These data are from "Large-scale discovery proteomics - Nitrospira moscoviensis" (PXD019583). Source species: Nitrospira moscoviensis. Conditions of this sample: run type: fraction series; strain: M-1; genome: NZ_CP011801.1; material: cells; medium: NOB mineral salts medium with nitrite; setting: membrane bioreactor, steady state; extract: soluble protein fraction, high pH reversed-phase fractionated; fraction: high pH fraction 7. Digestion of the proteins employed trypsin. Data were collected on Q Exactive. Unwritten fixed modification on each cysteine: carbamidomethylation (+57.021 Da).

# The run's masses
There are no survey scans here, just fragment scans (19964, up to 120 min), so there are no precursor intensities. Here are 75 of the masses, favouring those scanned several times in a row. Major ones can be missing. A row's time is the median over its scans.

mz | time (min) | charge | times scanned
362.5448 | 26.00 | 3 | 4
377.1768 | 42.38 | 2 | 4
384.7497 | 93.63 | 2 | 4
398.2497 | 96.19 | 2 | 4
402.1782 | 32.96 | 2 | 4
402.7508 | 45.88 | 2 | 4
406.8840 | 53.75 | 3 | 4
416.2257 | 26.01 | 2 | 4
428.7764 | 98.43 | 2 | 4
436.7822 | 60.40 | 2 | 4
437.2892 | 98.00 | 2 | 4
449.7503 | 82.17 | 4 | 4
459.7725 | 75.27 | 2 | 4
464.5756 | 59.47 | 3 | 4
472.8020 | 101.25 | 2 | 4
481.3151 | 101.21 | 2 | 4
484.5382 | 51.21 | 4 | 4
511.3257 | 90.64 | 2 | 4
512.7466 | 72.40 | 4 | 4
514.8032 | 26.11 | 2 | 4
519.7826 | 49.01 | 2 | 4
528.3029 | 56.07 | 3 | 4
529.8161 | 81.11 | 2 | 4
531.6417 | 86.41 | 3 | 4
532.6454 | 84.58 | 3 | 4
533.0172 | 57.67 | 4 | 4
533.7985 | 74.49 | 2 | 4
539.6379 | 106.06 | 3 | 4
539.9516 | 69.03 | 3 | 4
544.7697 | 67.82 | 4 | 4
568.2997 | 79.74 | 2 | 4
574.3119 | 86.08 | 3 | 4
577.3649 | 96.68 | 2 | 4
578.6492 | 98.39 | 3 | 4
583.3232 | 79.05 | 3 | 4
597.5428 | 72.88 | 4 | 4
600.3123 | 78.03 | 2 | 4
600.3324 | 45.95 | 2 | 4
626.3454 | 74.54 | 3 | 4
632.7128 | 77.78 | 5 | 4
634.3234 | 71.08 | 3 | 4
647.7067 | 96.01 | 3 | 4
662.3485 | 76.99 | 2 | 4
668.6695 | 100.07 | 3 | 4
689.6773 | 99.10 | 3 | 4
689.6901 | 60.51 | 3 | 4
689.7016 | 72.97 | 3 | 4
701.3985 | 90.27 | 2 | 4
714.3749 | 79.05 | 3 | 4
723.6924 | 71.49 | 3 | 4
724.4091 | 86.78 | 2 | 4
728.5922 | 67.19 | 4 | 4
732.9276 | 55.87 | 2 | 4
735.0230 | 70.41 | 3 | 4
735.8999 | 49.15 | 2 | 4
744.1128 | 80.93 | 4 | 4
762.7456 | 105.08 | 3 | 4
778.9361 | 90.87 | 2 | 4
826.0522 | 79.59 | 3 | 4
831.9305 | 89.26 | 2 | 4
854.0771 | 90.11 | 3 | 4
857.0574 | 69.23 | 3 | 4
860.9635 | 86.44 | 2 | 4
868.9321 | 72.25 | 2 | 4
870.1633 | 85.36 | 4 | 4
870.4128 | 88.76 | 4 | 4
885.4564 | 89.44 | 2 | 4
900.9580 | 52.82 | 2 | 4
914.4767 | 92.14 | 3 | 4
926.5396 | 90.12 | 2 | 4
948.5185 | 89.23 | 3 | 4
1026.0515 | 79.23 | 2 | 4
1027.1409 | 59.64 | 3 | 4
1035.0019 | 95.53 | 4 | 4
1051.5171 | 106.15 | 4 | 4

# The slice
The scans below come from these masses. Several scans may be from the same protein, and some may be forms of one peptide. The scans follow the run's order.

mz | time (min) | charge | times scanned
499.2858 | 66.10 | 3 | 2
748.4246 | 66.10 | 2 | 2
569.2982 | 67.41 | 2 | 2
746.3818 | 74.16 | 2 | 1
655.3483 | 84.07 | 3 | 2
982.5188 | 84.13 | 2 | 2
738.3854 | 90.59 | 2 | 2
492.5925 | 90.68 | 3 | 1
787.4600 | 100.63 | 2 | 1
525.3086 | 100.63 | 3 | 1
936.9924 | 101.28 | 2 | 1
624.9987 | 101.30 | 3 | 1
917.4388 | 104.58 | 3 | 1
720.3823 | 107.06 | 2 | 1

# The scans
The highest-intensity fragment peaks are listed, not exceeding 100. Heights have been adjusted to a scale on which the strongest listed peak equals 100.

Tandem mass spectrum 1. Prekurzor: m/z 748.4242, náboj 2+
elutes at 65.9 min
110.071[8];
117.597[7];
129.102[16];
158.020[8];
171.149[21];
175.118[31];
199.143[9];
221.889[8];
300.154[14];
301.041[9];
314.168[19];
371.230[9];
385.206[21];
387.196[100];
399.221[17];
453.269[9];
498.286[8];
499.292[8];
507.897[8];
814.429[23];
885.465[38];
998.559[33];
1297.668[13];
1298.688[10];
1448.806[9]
Leading candidate: VVDALIAALKDPDR
Confidence: near certain, 99%
Labelled peaks: 175.12 = y1, 387.20 = y3, 814.43 = y7, 885.47 = y8, 998.56 = y9, 199.14 = b2, 314.17 = b3, 385.21 = b4, 498.29 = b5, 171.15 = a2, 300.15 = DAL internal, 399.22 = VDAL internal

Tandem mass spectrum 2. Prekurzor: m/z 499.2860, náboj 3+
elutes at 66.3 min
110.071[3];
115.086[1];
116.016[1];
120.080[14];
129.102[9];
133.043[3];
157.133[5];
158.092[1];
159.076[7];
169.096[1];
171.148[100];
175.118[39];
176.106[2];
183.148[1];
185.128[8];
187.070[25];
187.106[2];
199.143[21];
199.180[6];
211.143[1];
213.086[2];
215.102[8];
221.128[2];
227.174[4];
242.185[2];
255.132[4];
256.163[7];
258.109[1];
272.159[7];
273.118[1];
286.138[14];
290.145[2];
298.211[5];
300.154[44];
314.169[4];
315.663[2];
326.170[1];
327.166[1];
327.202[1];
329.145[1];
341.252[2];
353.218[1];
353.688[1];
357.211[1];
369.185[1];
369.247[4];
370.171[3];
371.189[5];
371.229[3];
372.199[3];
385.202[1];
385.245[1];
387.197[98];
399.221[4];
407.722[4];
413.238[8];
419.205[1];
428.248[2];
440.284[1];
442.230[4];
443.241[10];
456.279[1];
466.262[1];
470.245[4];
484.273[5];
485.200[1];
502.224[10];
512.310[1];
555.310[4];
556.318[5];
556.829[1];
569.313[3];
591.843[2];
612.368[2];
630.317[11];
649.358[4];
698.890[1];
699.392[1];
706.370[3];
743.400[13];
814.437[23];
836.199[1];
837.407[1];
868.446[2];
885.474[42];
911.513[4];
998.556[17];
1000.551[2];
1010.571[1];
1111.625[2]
The same neutral mass as scan 1, at another charge and at about the same time. The peaks in common include that scan's b2, b3, b4, y1, y3, y7, y8 and y9.
Leading candidate: VVDALIAALKDPDR
Confidence: near certain, 99%
Labelled peaks: 175.12 = y1, 290.15 = y2, 387.20 = y3, 502.22 = y4, 630.32 = y5, 315.66 = y5 2+, 743.40 = y6, 814.44 = y7, 407.72 = y7 2+, 885.47 = y8, 443.24 = y8 2+, 998.56 = y9, 556.32 = y10 2+, 591.84 = y11 2+, 649.36 = y12 2+, 698.89 = y13 2+, 466.26 = y13 3+, 199.14 = b2, 314.17 = b3, 385.20 = b4, 158.09 = y1-NH3, 273.12 = y2-NH3, 369.19 = y3-H2O, 370.17 = y3-NH3, 485.20 = y4-NH3, 868.45 = y8-NH3, 171.15 = a2, 357.21 = a4, 157.13 = AL-CO internal, 159.08 = DA-CO internal, 185.13 = AL internal, 187.07 = DA internal, 187.11 = VD-CO internal, 199.18 = LI-CO internal, 213.09 = DP internal, 215.10 = VD internal, 227.17 = LI internal, 242.19 = LK internal, 256.16 = IAA internal, 286.14 = VDA internal, 298.21 = ALI internal, 300.15 = DAL internal, 369.25 = ALIA internal, 399.22 = VDAL internal, 413.24 = DALI internal, 428.25 = ALKD internal, 699.39 = y13 2+ 13C

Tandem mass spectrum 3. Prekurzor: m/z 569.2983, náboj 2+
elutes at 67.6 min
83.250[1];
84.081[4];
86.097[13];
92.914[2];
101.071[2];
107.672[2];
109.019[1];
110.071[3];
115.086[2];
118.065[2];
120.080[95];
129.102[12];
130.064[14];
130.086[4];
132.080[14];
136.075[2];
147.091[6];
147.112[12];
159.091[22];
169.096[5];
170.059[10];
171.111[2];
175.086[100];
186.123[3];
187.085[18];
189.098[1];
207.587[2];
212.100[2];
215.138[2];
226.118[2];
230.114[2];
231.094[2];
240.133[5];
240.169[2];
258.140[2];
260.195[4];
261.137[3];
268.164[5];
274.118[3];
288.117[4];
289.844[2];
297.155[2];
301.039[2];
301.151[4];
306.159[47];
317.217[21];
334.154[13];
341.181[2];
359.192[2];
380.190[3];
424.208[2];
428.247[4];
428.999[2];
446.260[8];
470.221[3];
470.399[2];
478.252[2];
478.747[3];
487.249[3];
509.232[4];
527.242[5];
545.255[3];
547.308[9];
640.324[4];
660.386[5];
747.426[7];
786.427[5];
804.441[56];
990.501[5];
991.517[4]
Leading candidate: FWGSLTEGLK
Confidence: near certain, 99%
Labelled peaks: 147.11 = y1, 260.20 = y2, 317.22 = y3, 446.26 = y4, 547.31 = y5, 660.39 = y6, 747.43 = y7, 804.44 = y8, 334.15 = b2, 129.10 = y1-H2O, 130.09 = y1-NH3, 428.25 = y4-H2O, 786.43 = y8-H2O, 487.25 = y9-NH3 2+, 306.16 = a2, 171.11 = GL internal, 215.14 = LT internal, 231.09 = TE internal, 288.12 = TEG internal, 359.19 = GSLT internal, 84.08 = imm K-NH3, 86.10 = imm L/I, 120.08 = imm F, 159.09 = imm W

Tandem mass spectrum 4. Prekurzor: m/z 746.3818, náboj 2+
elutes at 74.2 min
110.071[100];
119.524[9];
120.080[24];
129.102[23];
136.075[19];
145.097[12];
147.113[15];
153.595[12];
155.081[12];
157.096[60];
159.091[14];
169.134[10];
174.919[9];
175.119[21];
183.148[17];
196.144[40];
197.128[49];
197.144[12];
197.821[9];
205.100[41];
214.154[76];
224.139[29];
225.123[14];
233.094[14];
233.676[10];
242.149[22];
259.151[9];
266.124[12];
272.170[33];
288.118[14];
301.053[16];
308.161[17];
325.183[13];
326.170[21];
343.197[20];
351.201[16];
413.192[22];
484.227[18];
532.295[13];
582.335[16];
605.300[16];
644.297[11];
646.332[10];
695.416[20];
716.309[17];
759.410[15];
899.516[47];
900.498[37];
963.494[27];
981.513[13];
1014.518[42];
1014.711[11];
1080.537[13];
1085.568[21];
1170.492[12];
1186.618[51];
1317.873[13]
Leading candidate: QLTADGFLNLM[Oxidation]PR
Confidence: near certain, 99%
Labelled peaks: 175.12 = y1, 272.17 = y2, 532.30 = y4, 646.33 = y5, 759.41 = y6, 963.49 = y8, 242.15 = b2, 343.20 = b3, 582.34 = y5-CH4SO, 695.42 = y6-CH4SO, 1085.57 = y10-CH4SO, 1186.62 = y11-CH4SO, 224.14 = b2-H2O, 225.12 = b2-NH3, 325.18 = b3-H2O, 326.17 = b3-NH3, 214.15 = a2, 288.12 = TAD internal, 120.08 = imm F

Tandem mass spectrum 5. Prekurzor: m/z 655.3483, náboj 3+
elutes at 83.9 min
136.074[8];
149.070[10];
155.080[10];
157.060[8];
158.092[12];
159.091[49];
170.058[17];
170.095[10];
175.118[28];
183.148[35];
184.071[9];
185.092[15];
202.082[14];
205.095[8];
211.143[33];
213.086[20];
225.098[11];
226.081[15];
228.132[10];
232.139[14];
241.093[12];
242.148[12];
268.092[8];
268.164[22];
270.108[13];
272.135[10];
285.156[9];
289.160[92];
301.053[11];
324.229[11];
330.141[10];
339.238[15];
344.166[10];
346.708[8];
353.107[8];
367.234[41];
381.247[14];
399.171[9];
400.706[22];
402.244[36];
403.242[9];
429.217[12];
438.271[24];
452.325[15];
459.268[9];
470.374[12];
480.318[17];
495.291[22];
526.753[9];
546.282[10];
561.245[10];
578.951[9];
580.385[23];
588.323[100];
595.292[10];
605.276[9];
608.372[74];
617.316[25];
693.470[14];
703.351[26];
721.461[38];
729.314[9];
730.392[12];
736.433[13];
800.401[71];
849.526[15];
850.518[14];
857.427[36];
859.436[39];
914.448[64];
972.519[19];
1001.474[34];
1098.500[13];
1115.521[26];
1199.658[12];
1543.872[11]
Leading candidate: IPLGVAGIQNSGGPDWLGGR
Confidence: near certain, 99%
Labelled peaks: 175.12 = y1, 232.14 = y2, 289.16 = y3, 402.24 = y4, 588.32 = y5, 703.35 = y6, 800.40 = y7, 400.71 = y7 2+, 857.43 = y8, 429.22 = y8 2+, 914.45 = y9, 1001.47 = y10, 1115.52 = y11, 211.14 = b2, 324.23 = b3, 381.25 = b4, 480.32 = b5, 608.37 = b7, 721.46 = b8, 849.53 = b9, 158.09 = y1-NH3, 272.14 = y3-NH3, 1098.50 = y11-NH3, 183.15 = a2, 452.33 = a5, 580.39 = a7, 155.08 = GP internal, 184.07 = NS-H2O internal, 185.09 = PD-CO internal, 202.08 = NS internal, 213.09 = PD internal, 228.13 = GVA internal, 242.15 = IQ internal, 268.16 = PLG internal, 270.11 = GPD internal, 285.16 = GVAG internal, 330.14 = QNS internal, 367.23 = PLGV internal, 438.27 = PLGVA internal, 495.29 = PLGVAG internal, 159.09 = imm W

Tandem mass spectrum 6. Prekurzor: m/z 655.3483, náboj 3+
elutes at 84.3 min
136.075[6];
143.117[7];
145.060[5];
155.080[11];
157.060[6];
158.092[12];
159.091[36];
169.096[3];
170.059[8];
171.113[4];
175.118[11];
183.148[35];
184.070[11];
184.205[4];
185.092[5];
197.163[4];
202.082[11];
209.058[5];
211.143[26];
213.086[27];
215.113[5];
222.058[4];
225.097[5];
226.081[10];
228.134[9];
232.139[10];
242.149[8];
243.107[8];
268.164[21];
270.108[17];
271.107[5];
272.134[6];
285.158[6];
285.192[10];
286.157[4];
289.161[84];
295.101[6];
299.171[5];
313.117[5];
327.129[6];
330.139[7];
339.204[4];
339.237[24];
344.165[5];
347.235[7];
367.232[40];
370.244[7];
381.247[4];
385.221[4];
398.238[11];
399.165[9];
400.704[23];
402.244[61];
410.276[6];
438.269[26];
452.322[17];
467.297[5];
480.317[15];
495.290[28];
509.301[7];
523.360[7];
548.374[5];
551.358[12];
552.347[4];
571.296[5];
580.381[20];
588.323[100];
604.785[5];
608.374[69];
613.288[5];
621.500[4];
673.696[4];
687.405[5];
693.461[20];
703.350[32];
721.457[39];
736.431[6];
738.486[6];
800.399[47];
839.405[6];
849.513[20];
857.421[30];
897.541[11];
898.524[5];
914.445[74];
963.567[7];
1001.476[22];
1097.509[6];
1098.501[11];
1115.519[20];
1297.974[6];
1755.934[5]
The same precursor as scan 5 and at about the same time. Shared peaks include scan 5's y5, y6, y7, y7 2+, y8, y9, y10 and y11.
Leading candidate: IPLGVAGIQNSGGPDWLGGR
Confidence: near certain, 99%
Labelled peaks: 175.12 = y1, 232.14 = y2, 289.16 = y3, 402.24 = y4, 588.32 = y5, 703.35 = y6, 800.40 = y7, 400.70 = y7 2+, 857.42 = y8, 914.45 = y9, 1001.48 = y10, 1115.52 = y11, 211.14 = b2, 381.25 = b4, 480.32 = b5, 551.36 = b6, 608.37 = b7, 721.46 = b8, 849.51 = b9, 158.09 = y1-NH3, 215.11 = y2-NH3, 272.13 = y3-NH3, 385.22 = y4-NH3, 571.30 = y5-NH3, 839.41 = y8-H2O, 1097.51 = y11-H2O, 1098.50 = y11-NH3, 613.29 = y12-H2O 2+, 183.15 = a2, 452.32 = a5, 523.36 = a6, 580.38 = a7, 693.46 = a8, 143.12 = LG-CO internal, 145.06 = SG internal, 155.08 = GP internal, 171.11 = LG internal, 184.07 = NS-H2O internal, 185.09 = PD-CO internal, 202.08 = NS internal, 213.09 = PD internal, 228.13 = GVA internal, 242.15 = IQ internal, 243.11 = QN internal, 268.16 = PLG internal, 270.11 = GPD internal, 299.17 = GIQ internal, 327.13 = GGPD internal, 330.14 = QNS internal, 367.23 = PLGV internal, 399.17 = PDW internal, 438.27 = PLGVA internal, 495.29 = PLGVAG internal, 159.09 = imm W

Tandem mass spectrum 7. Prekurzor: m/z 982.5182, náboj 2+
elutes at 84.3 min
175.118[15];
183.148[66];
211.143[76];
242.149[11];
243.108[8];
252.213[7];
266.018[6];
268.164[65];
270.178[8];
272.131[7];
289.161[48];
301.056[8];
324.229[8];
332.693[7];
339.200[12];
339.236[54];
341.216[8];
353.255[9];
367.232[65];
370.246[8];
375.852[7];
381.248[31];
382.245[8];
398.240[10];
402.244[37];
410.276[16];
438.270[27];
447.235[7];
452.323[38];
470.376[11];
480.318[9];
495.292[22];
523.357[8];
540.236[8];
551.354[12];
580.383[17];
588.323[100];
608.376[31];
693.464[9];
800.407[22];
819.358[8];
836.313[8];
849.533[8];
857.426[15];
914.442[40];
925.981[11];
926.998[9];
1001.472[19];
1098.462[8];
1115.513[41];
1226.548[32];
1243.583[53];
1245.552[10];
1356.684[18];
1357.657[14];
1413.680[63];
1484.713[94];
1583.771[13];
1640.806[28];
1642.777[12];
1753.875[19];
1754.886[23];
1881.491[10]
The same neutral mass as scan 5, at another charge and at about the same time. The peaks in common include scan 5's y3, y4, y5, y7, y8, y9, y10 and y11.
Leading candidate: IPLGVAGIQNSGGPDWLGGR
Confidence: near certain, 99%
Labelled peaks: 175.12 = y1, 289.16 = y3, 402.24 = y4, 588.32 = y5, 800.41 = y7, 857.43 = y8, 914.44 = y9, 1001.47 = y10, 1115.51 = y11, 1243.58 = y12, 1356.68 = y13, 1413.68 = y14, 1484.71 = y15, 1583.77 = y16, 1640.81 = y17, 1753.88 = y18, 925.98 = y19 2+, 211.14 = b2, 324.23 = b3, 381.25 = b4, 480.32 = b5, 551.35 = b6, 608.38 = b7, 849.53 = b9, 272.13 = y3-NH3, 1226.55 = y12-NH3, 183.15 = a2, 353.26 = a4, 452.32 = a5, 523.36 = a6, 580.38 = a7, 242.15 = IQ internal, 243.11 = QN internal, 268.16 = PLG internal, 270.18 = LGV internal, 341.22 = LGVA internal, 367.23 = PLGV internal, 438.27 = PLGVA internal, 495.29 = PLGVAG internal, 1754.89 = y18 13C

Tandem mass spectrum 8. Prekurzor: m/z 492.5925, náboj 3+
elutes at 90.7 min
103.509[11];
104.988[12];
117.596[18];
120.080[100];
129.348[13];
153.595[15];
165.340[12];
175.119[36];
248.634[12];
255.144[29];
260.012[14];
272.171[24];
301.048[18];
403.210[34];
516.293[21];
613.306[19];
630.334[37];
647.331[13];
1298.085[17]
Against scan 4, this peptide measures about 15.99 Da lighter. Recurring here: scan 4's y1 and y2. Moved by the same mass: that scan's y4 to 516.29, y5 to 630.33.
Leading candidate: QLTADGFLNLMPR
Confidence: very likely, 90%
Labelled peaks: 175.12 = y1, 272.17 = y2, 403.21 = y3, 516.29 = y4, 630.33 = y5, 255.14 = y2-NH3, 613.31 = y5-NH3, 120.08 = imm F

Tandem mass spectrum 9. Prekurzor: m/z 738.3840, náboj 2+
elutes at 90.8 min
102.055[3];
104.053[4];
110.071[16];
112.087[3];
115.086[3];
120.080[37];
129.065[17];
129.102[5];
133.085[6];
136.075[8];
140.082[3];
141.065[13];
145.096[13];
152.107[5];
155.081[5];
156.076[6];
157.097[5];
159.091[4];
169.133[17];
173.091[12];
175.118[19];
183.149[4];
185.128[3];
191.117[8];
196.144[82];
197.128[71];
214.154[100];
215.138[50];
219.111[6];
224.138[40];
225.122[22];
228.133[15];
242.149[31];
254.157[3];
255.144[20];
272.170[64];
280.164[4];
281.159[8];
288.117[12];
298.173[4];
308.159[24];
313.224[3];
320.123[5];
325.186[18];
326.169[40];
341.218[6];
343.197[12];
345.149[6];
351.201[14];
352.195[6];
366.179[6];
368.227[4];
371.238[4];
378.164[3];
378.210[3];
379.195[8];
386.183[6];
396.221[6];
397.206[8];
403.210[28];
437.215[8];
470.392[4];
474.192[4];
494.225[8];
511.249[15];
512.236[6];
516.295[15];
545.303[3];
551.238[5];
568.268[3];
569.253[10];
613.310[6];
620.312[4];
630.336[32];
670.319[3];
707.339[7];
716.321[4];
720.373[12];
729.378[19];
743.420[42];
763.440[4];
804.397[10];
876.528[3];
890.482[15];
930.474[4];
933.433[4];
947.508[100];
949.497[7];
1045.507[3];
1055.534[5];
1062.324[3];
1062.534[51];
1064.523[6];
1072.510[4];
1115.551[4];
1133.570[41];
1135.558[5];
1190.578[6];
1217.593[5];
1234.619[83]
The same neutral mass as scan 8, in a different charge state and at about the same time. Recurring here: that scan's y1, y2, y3, y4 and y5.
Leading candidate: QLTADGFLNLMPR
Confidence: near certain, 99%
Labelled peaks: 175.12 = y1, 272.17 = y2, 403.21 = y3, 516.30 = y4, 630.34 = y5, 743.42 = y6, 890.48 = y7, 947.51 = y8, 1062.53 = y9, 1133.57 = y10, 1234.62 = y11, 242.15 = b2, 343.20 = b3, 255.14 = y2-NH3, 386.18 = y3-NH3, 613.31 = y5-NH3, 930.47 = y8-NH3, 1045.51 = y9-NH3, 1115.55 = y10-H2O, 1217.59 = y11-NH3, 224.14 = b2-H2O, 225.12 = b2-NH3, 325.19 = b3-H2O, 326.17 = b3-NH3, 396.22 = b4-H2O, 397.21 = b4-NH3, 511.25 = b5-H2O, 512.24 = b5-NH3, 568.27 = b6-H2O, 569.25 = b6-NH3, 716.32 = b7-NH3, 214.15 = a2, 729.38 = parent-H2O 2+, 145.10 = TA-CO internal, 155.08 = TA-H2O internal, 173.09 = TA internal, 197.13 = LT-H2O internal, 215.14 = LT internal, 228.13 = LN internal, 288.12 = TAD internal, 320.12 = DGF internal, 341.22 = LNL internal, 104.05 = imm M, 112.09 = imm R-NH3, 120.08 = imm F

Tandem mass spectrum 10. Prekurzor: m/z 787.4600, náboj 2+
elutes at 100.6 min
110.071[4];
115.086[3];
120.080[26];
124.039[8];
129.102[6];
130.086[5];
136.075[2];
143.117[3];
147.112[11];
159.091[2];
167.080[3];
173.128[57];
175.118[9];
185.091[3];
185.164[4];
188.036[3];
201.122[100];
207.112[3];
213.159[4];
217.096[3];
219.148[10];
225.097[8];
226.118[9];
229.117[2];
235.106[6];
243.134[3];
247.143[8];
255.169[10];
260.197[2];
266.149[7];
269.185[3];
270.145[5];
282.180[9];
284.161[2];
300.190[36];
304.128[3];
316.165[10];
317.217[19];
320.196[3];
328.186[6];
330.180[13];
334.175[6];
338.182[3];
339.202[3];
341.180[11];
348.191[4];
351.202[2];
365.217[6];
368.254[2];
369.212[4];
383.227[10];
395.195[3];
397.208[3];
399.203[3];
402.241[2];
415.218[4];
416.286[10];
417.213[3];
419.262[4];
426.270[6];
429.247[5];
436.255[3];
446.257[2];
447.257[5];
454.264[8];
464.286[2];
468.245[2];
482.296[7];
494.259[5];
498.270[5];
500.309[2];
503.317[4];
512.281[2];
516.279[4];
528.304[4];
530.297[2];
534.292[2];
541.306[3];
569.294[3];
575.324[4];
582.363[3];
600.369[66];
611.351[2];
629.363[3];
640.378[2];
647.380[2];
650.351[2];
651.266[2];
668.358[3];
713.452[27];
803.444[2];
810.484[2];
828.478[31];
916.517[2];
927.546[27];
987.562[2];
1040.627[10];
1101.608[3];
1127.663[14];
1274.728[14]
Leading candidate: SLVFSLVDLPSVGIK
Confidence: near certain, 99%
Labelled peaks: 147.11 = y1, 260.20 = y2, 317.22 = y3, 416.29 = y4, 503.32 = y5, 600.37 = y6, 713.45 = y7, 828.48 = y8, 927.55 = y9, 1040.63 = y10, 1127.66 = y11, 1274.73 = y12, 201.12 = b2, 300.19 = b3, 447.26 = b4, 534.29 = b5, 647.38 = b6, 129.10 = y1-H2O, 130.09 = y1-NH3, 582.36 = y6-H2O, 282.18 = b3-H2O, 429.25 = b4-H2O, 516.28 = b5-H2O, 629.36 = b6-H2O, 173.13 = a2, 419.26 = a4, 167.08 = PS-H2O internal, 185.09 = PS internal, 185.16 = LV-CO internal, 207.11 = FS-CO internal, 213.16 = LV internal, 217.10 = FS-H2O internal, 219.15 = VF-CO internal, 229.12 = DL internal, 235.11 = FS internal, 247.14 = VF internal, 266.15 = PSV-H2O internal, 284.16 = PSV internal, 316.17 = VFS-H2O internal, 328.19 = LVD internal, 330.18 = FSL-H2O internal, 334.18 = VFS internal, 341.18 = PSVG internal, 348.19 = FSL internal, 415.22 = SLVD internal, 454.26 = PSVGI internal, 120.08 = imm F

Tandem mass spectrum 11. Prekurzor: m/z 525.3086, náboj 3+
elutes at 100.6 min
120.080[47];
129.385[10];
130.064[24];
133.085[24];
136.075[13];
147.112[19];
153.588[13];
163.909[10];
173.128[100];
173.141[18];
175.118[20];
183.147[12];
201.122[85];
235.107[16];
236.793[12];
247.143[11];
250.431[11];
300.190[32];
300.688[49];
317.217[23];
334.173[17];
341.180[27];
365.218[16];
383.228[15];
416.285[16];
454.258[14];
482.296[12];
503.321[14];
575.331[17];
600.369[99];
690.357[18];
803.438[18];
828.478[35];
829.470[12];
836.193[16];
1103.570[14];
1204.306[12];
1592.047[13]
Same neutral mass as scan 10, at another charge and at about the same time. The peaks in common include that scan's b2, b3, y1, y3, y4, y5, y6 and y8.
Leading candidate: SLVFSLVDLPSVGIK
Confidence: near certain, 99%
Labelled peaks: 147.11 = y1, 317.22 = y3, 416.29 = y4, 503.32 = y5, 600.37 = y6, 300.69 = y6 2+, 828.48 = y8, 201.12 = b2, 300.19 = b3, 173.13 = a2, 235.11 = FS internal, 247.14 = VF internal, 334.17 = VFS internal, 341.18 = PSVG internal, 120.08 = imm F

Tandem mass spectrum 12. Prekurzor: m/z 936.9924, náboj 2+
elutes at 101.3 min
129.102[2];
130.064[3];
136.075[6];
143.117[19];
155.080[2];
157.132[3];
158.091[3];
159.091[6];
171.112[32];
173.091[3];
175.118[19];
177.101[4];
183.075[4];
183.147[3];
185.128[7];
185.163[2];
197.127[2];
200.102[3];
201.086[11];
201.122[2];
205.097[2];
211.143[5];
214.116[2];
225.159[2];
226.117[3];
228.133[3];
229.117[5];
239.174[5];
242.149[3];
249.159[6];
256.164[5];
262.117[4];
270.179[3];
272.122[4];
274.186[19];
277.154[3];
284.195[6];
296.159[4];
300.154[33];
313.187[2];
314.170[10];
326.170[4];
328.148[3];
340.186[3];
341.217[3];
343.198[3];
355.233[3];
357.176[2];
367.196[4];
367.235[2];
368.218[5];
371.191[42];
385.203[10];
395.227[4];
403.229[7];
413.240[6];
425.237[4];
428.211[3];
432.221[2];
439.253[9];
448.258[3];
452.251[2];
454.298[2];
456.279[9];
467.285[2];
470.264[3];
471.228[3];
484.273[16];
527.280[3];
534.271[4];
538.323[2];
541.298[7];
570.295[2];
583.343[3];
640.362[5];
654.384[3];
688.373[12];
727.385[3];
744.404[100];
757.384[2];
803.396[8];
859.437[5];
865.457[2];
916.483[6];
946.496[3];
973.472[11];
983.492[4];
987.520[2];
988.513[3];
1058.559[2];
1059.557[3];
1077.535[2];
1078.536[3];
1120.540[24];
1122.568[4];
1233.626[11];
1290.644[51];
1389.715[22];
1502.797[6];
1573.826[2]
Leading candidate: AVEALVGLFNDPIMEVR
Confidence: near certain, 99%
Labelled peaks: 175.12 = y1, 274.19 = y2, 403.23 = y3, 534.27 = y4, 744.40 = y6, 859.44 = y7, 973.47 = y8, 1120.54 = y9, 1233.63 = y10, 1290.64 = y11, 1389.72 = y12, 1502.80 = y13, 1573.83 = y14, 171.11 = b2, 300.15 = b3, 371.19 = b4, 484.27 = b5, 583.34 = b6, 640.36 = b7, 158.09 = y1-NH3, 143.12 = a2, 343.20 = a4, 456.28 = a5, 157.13 = AL-CO internal, 173.09 = EA-CO internal, 183.08 = EA-H2O internal, 183.15 = PI-CO internal, 185.13 = AL internal, 201.09 = EA internal, 201.12 = VE-CO internal, 211.14 = PI internal, 229.12 = VE internal, 262.12 = FN internal, 270.18 = LVG internal, 284.20 = ALV internal, 296.16 = EAL-H2O internal, 314.17 = EAL internal, 326.17 = DPI internal, 341.22 = ALVG internal, 413.24 = VEAL internal, 432.22 = GLFN internal, 471.23 = PIME internal, 570.30 = PIMEV internal

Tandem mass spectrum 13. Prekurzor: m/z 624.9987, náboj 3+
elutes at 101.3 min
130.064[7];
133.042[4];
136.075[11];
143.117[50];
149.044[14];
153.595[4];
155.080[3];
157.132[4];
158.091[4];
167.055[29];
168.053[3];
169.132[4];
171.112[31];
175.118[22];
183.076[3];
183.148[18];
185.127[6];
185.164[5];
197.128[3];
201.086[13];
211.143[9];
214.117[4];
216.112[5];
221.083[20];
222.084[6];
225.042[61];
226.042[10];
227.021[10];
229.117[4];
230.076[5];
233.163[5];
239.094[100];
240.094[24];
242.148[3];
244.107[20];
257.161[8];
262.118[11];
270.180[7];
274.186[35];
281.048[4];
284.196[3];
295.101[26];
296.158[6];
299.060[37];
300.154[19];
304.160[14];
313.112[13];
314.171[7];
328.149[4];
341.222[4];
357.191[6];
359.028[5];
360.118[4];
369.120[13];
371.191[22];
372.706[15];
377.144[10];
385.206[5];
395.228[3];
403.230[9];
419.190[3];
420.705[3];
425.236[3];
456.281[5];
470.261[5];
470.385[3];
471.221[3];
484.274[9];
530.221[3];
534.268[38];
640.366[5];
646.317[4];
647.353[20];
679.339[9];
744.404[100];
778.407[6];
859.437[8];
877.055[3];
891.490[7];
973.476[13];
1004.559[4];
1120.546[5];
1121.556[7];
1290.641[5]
The same neutral mass as scan 12, at another charge and at about the same time. Recurring here: that scan's y2, y3, y4, y6, y7, y8, y9 and y11.
Leading candidate: AVEALVGLFNDPIMEVR
Confidence: near certain, 99%
Labelled peaks: 175.12 = y1, 274.19 = y2, 403.23 = y3, 534.27 = y4, 647.35 = y5, 744.40 = y6, 372.71 = y6 2+, 859.44 = y7, 973.48 = y8, 1120.55 = y9, 1290.64 = y11, 171.11 = b2, 300.15 = b3, 371.19 = b4, 484.27 = b5, 640.37 = b7, 158.09 = y1-NH3, 257.16 = y2-NH3, 143.12 = a2, 456.28 = a5, 270.18 = LVG internal, 284.20 = ALV internal, 296.16 = EAL-H2O internal, 314.17 = EAL internal, 377.14 = FND internal
Further peaks fit a co-eluting peptide: GWLLVFLDER (2+), giving 244.11 = b2, 304.16 = y2, 357.19 = b3, 419.19 = y3, 679.34 = y5, 778.41 = y6, 891.49 = y7

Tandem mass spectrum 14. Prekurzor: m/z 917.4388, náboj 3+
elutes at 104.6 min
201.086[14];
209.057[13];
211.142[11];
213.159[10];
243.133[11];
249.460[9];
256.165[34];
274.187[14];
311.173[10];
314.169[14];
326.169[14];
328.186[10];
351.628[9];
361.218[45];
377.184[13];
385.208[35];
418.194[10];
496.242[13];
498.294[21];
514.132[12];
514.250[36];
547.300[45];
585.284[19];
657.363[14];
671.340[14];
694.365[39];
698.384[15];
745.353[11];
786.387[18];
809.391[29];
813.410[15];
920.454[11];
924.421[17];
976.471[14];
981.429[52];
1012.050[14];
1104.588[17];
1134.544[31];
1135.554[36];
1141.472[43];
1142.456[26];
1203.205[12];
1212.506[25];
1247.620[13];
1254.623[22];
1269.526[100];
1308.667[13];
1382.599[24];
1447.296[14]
Leading candidate: ALAELGDPSTLDALIGACGDDFWSVR isolated at M+1
Confidence: near certain, 99%
Labelled peaks: 274.19 = y2, 361.22 = y3, 547.30 = y4, 694.37 = y5, 809.39 = y6, 924.42 = y7, 981.43 = y8, 1141.47 = y9, 1212.51 = y10, 1269.53 = y11, 1382.60 = y12, 256.17 = b3, 385.21 = b4, 498.29 = b5, 1254.62 = b13, 201.09 = AE internal, 243.13 = EL internal, 314.17 = LAE internal, 514.25 = PSTLD internal, 585.28 = PSTLDA internal

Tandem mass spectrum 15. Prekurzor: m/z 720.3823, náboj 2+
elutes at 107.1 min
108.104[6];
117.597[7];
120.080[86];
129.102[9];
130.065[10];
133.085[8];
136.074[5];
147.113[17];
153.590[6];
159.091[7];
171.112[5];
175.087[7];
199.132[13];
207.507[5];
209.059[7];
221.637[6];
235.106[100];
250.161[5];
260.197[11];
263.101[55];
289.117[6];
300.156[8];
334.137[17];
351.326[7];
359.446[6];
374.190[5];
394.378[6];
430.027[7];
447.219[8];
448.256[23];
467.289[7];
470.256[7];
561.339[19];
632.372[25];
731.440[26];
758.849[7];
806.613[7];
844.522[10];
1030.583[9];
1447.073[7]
Leading candidate: DFFDALVALGMLK
Confidence: near certain, 99%
Labelled peaks: 147.11 = y1, 260.20 = y2, 448.26 = y4, 561.34 = y5, 632.37 = y6, 731.44 = y7, 844.52 = y8, 1030.58 = y10, 263.10 = b2, 129.10 = y1-H2O, 235.11 = a2, 171.11 = VA internal, 334.14 = FDA internal, 447.22 = FDAL internal, 120.08 = imm F

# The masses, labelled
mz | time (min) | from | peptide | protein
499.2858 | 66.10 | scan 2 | VVDALIAALKDPDR | HEAT repeat domain-containing protein (A0A0K2GJ22)
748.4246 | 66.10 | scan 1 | VVDALIAALKDPDR | HEAT repeat domain-containing protein (A0A0K2GJ22)
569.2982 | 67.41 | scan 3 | FWGSLTEGLK | tcmO
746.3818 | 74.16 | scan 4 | QLTADGFLNLM[Oxidation]PR | tolB
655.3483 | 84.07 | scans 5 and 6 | IPLGVAGIQNSGGPDWLGGR | tolB
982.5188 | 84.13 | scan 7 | IPLGVAGIQNSGGPDWLGGR | tolB
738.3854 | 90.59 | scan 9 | QLTADGFLNLMPR | tolB
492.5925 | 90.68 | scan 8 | QLTADGFLNLMPR | tolB
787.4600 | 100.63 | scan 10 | SLVFSLVDLPSVGIK | tolB
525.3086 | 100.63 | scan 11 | SLVFSLVDLPSVGIK | tolB
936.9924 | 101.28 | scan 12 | AVEALVGLFNDPIMEVR | HEAT repeat domain-containing protein (A0A0K2GJ22)
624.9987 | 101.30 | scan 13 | AVEALVGLFNDPIMEVR | HEAT repeat domain-containing protein (A0A0K2GJ22)
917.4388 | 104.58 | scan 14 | ALAELGDPSTLDALIGACGDDFWSVR isolated at M+1 | HEAT repeat domain-containing protein (A0A0K2GJ22)
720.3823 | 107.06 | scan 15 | DFFDALVALGMLK | tcmO

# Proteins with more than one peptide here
- Scans 1, 2, 12, 13 and 14: 3 peptides of HEAT repeat domain-containing protein (NITMOv2_4500, A0A0K2GJ22). These scans cover residues 26-51, 66-82 and 230-243 of its 454 residues.
- Scans 3 and 15: 2 peptides of Tetracenomycin polyketide synthesis 8-O-methyl transferase TcmO (tcmO, A0A0K2GC41). These scans cover residues 59-71 and 109-118 of its 337 residues.
- Scans 4, 5, 6, 7, 8, 9, 10 and 11: 3 peptides of Protein TolB (tolB, A0A0K2GGW8). These scans cover residues 40-59, 71-85 and 203-215 of its 442 residues.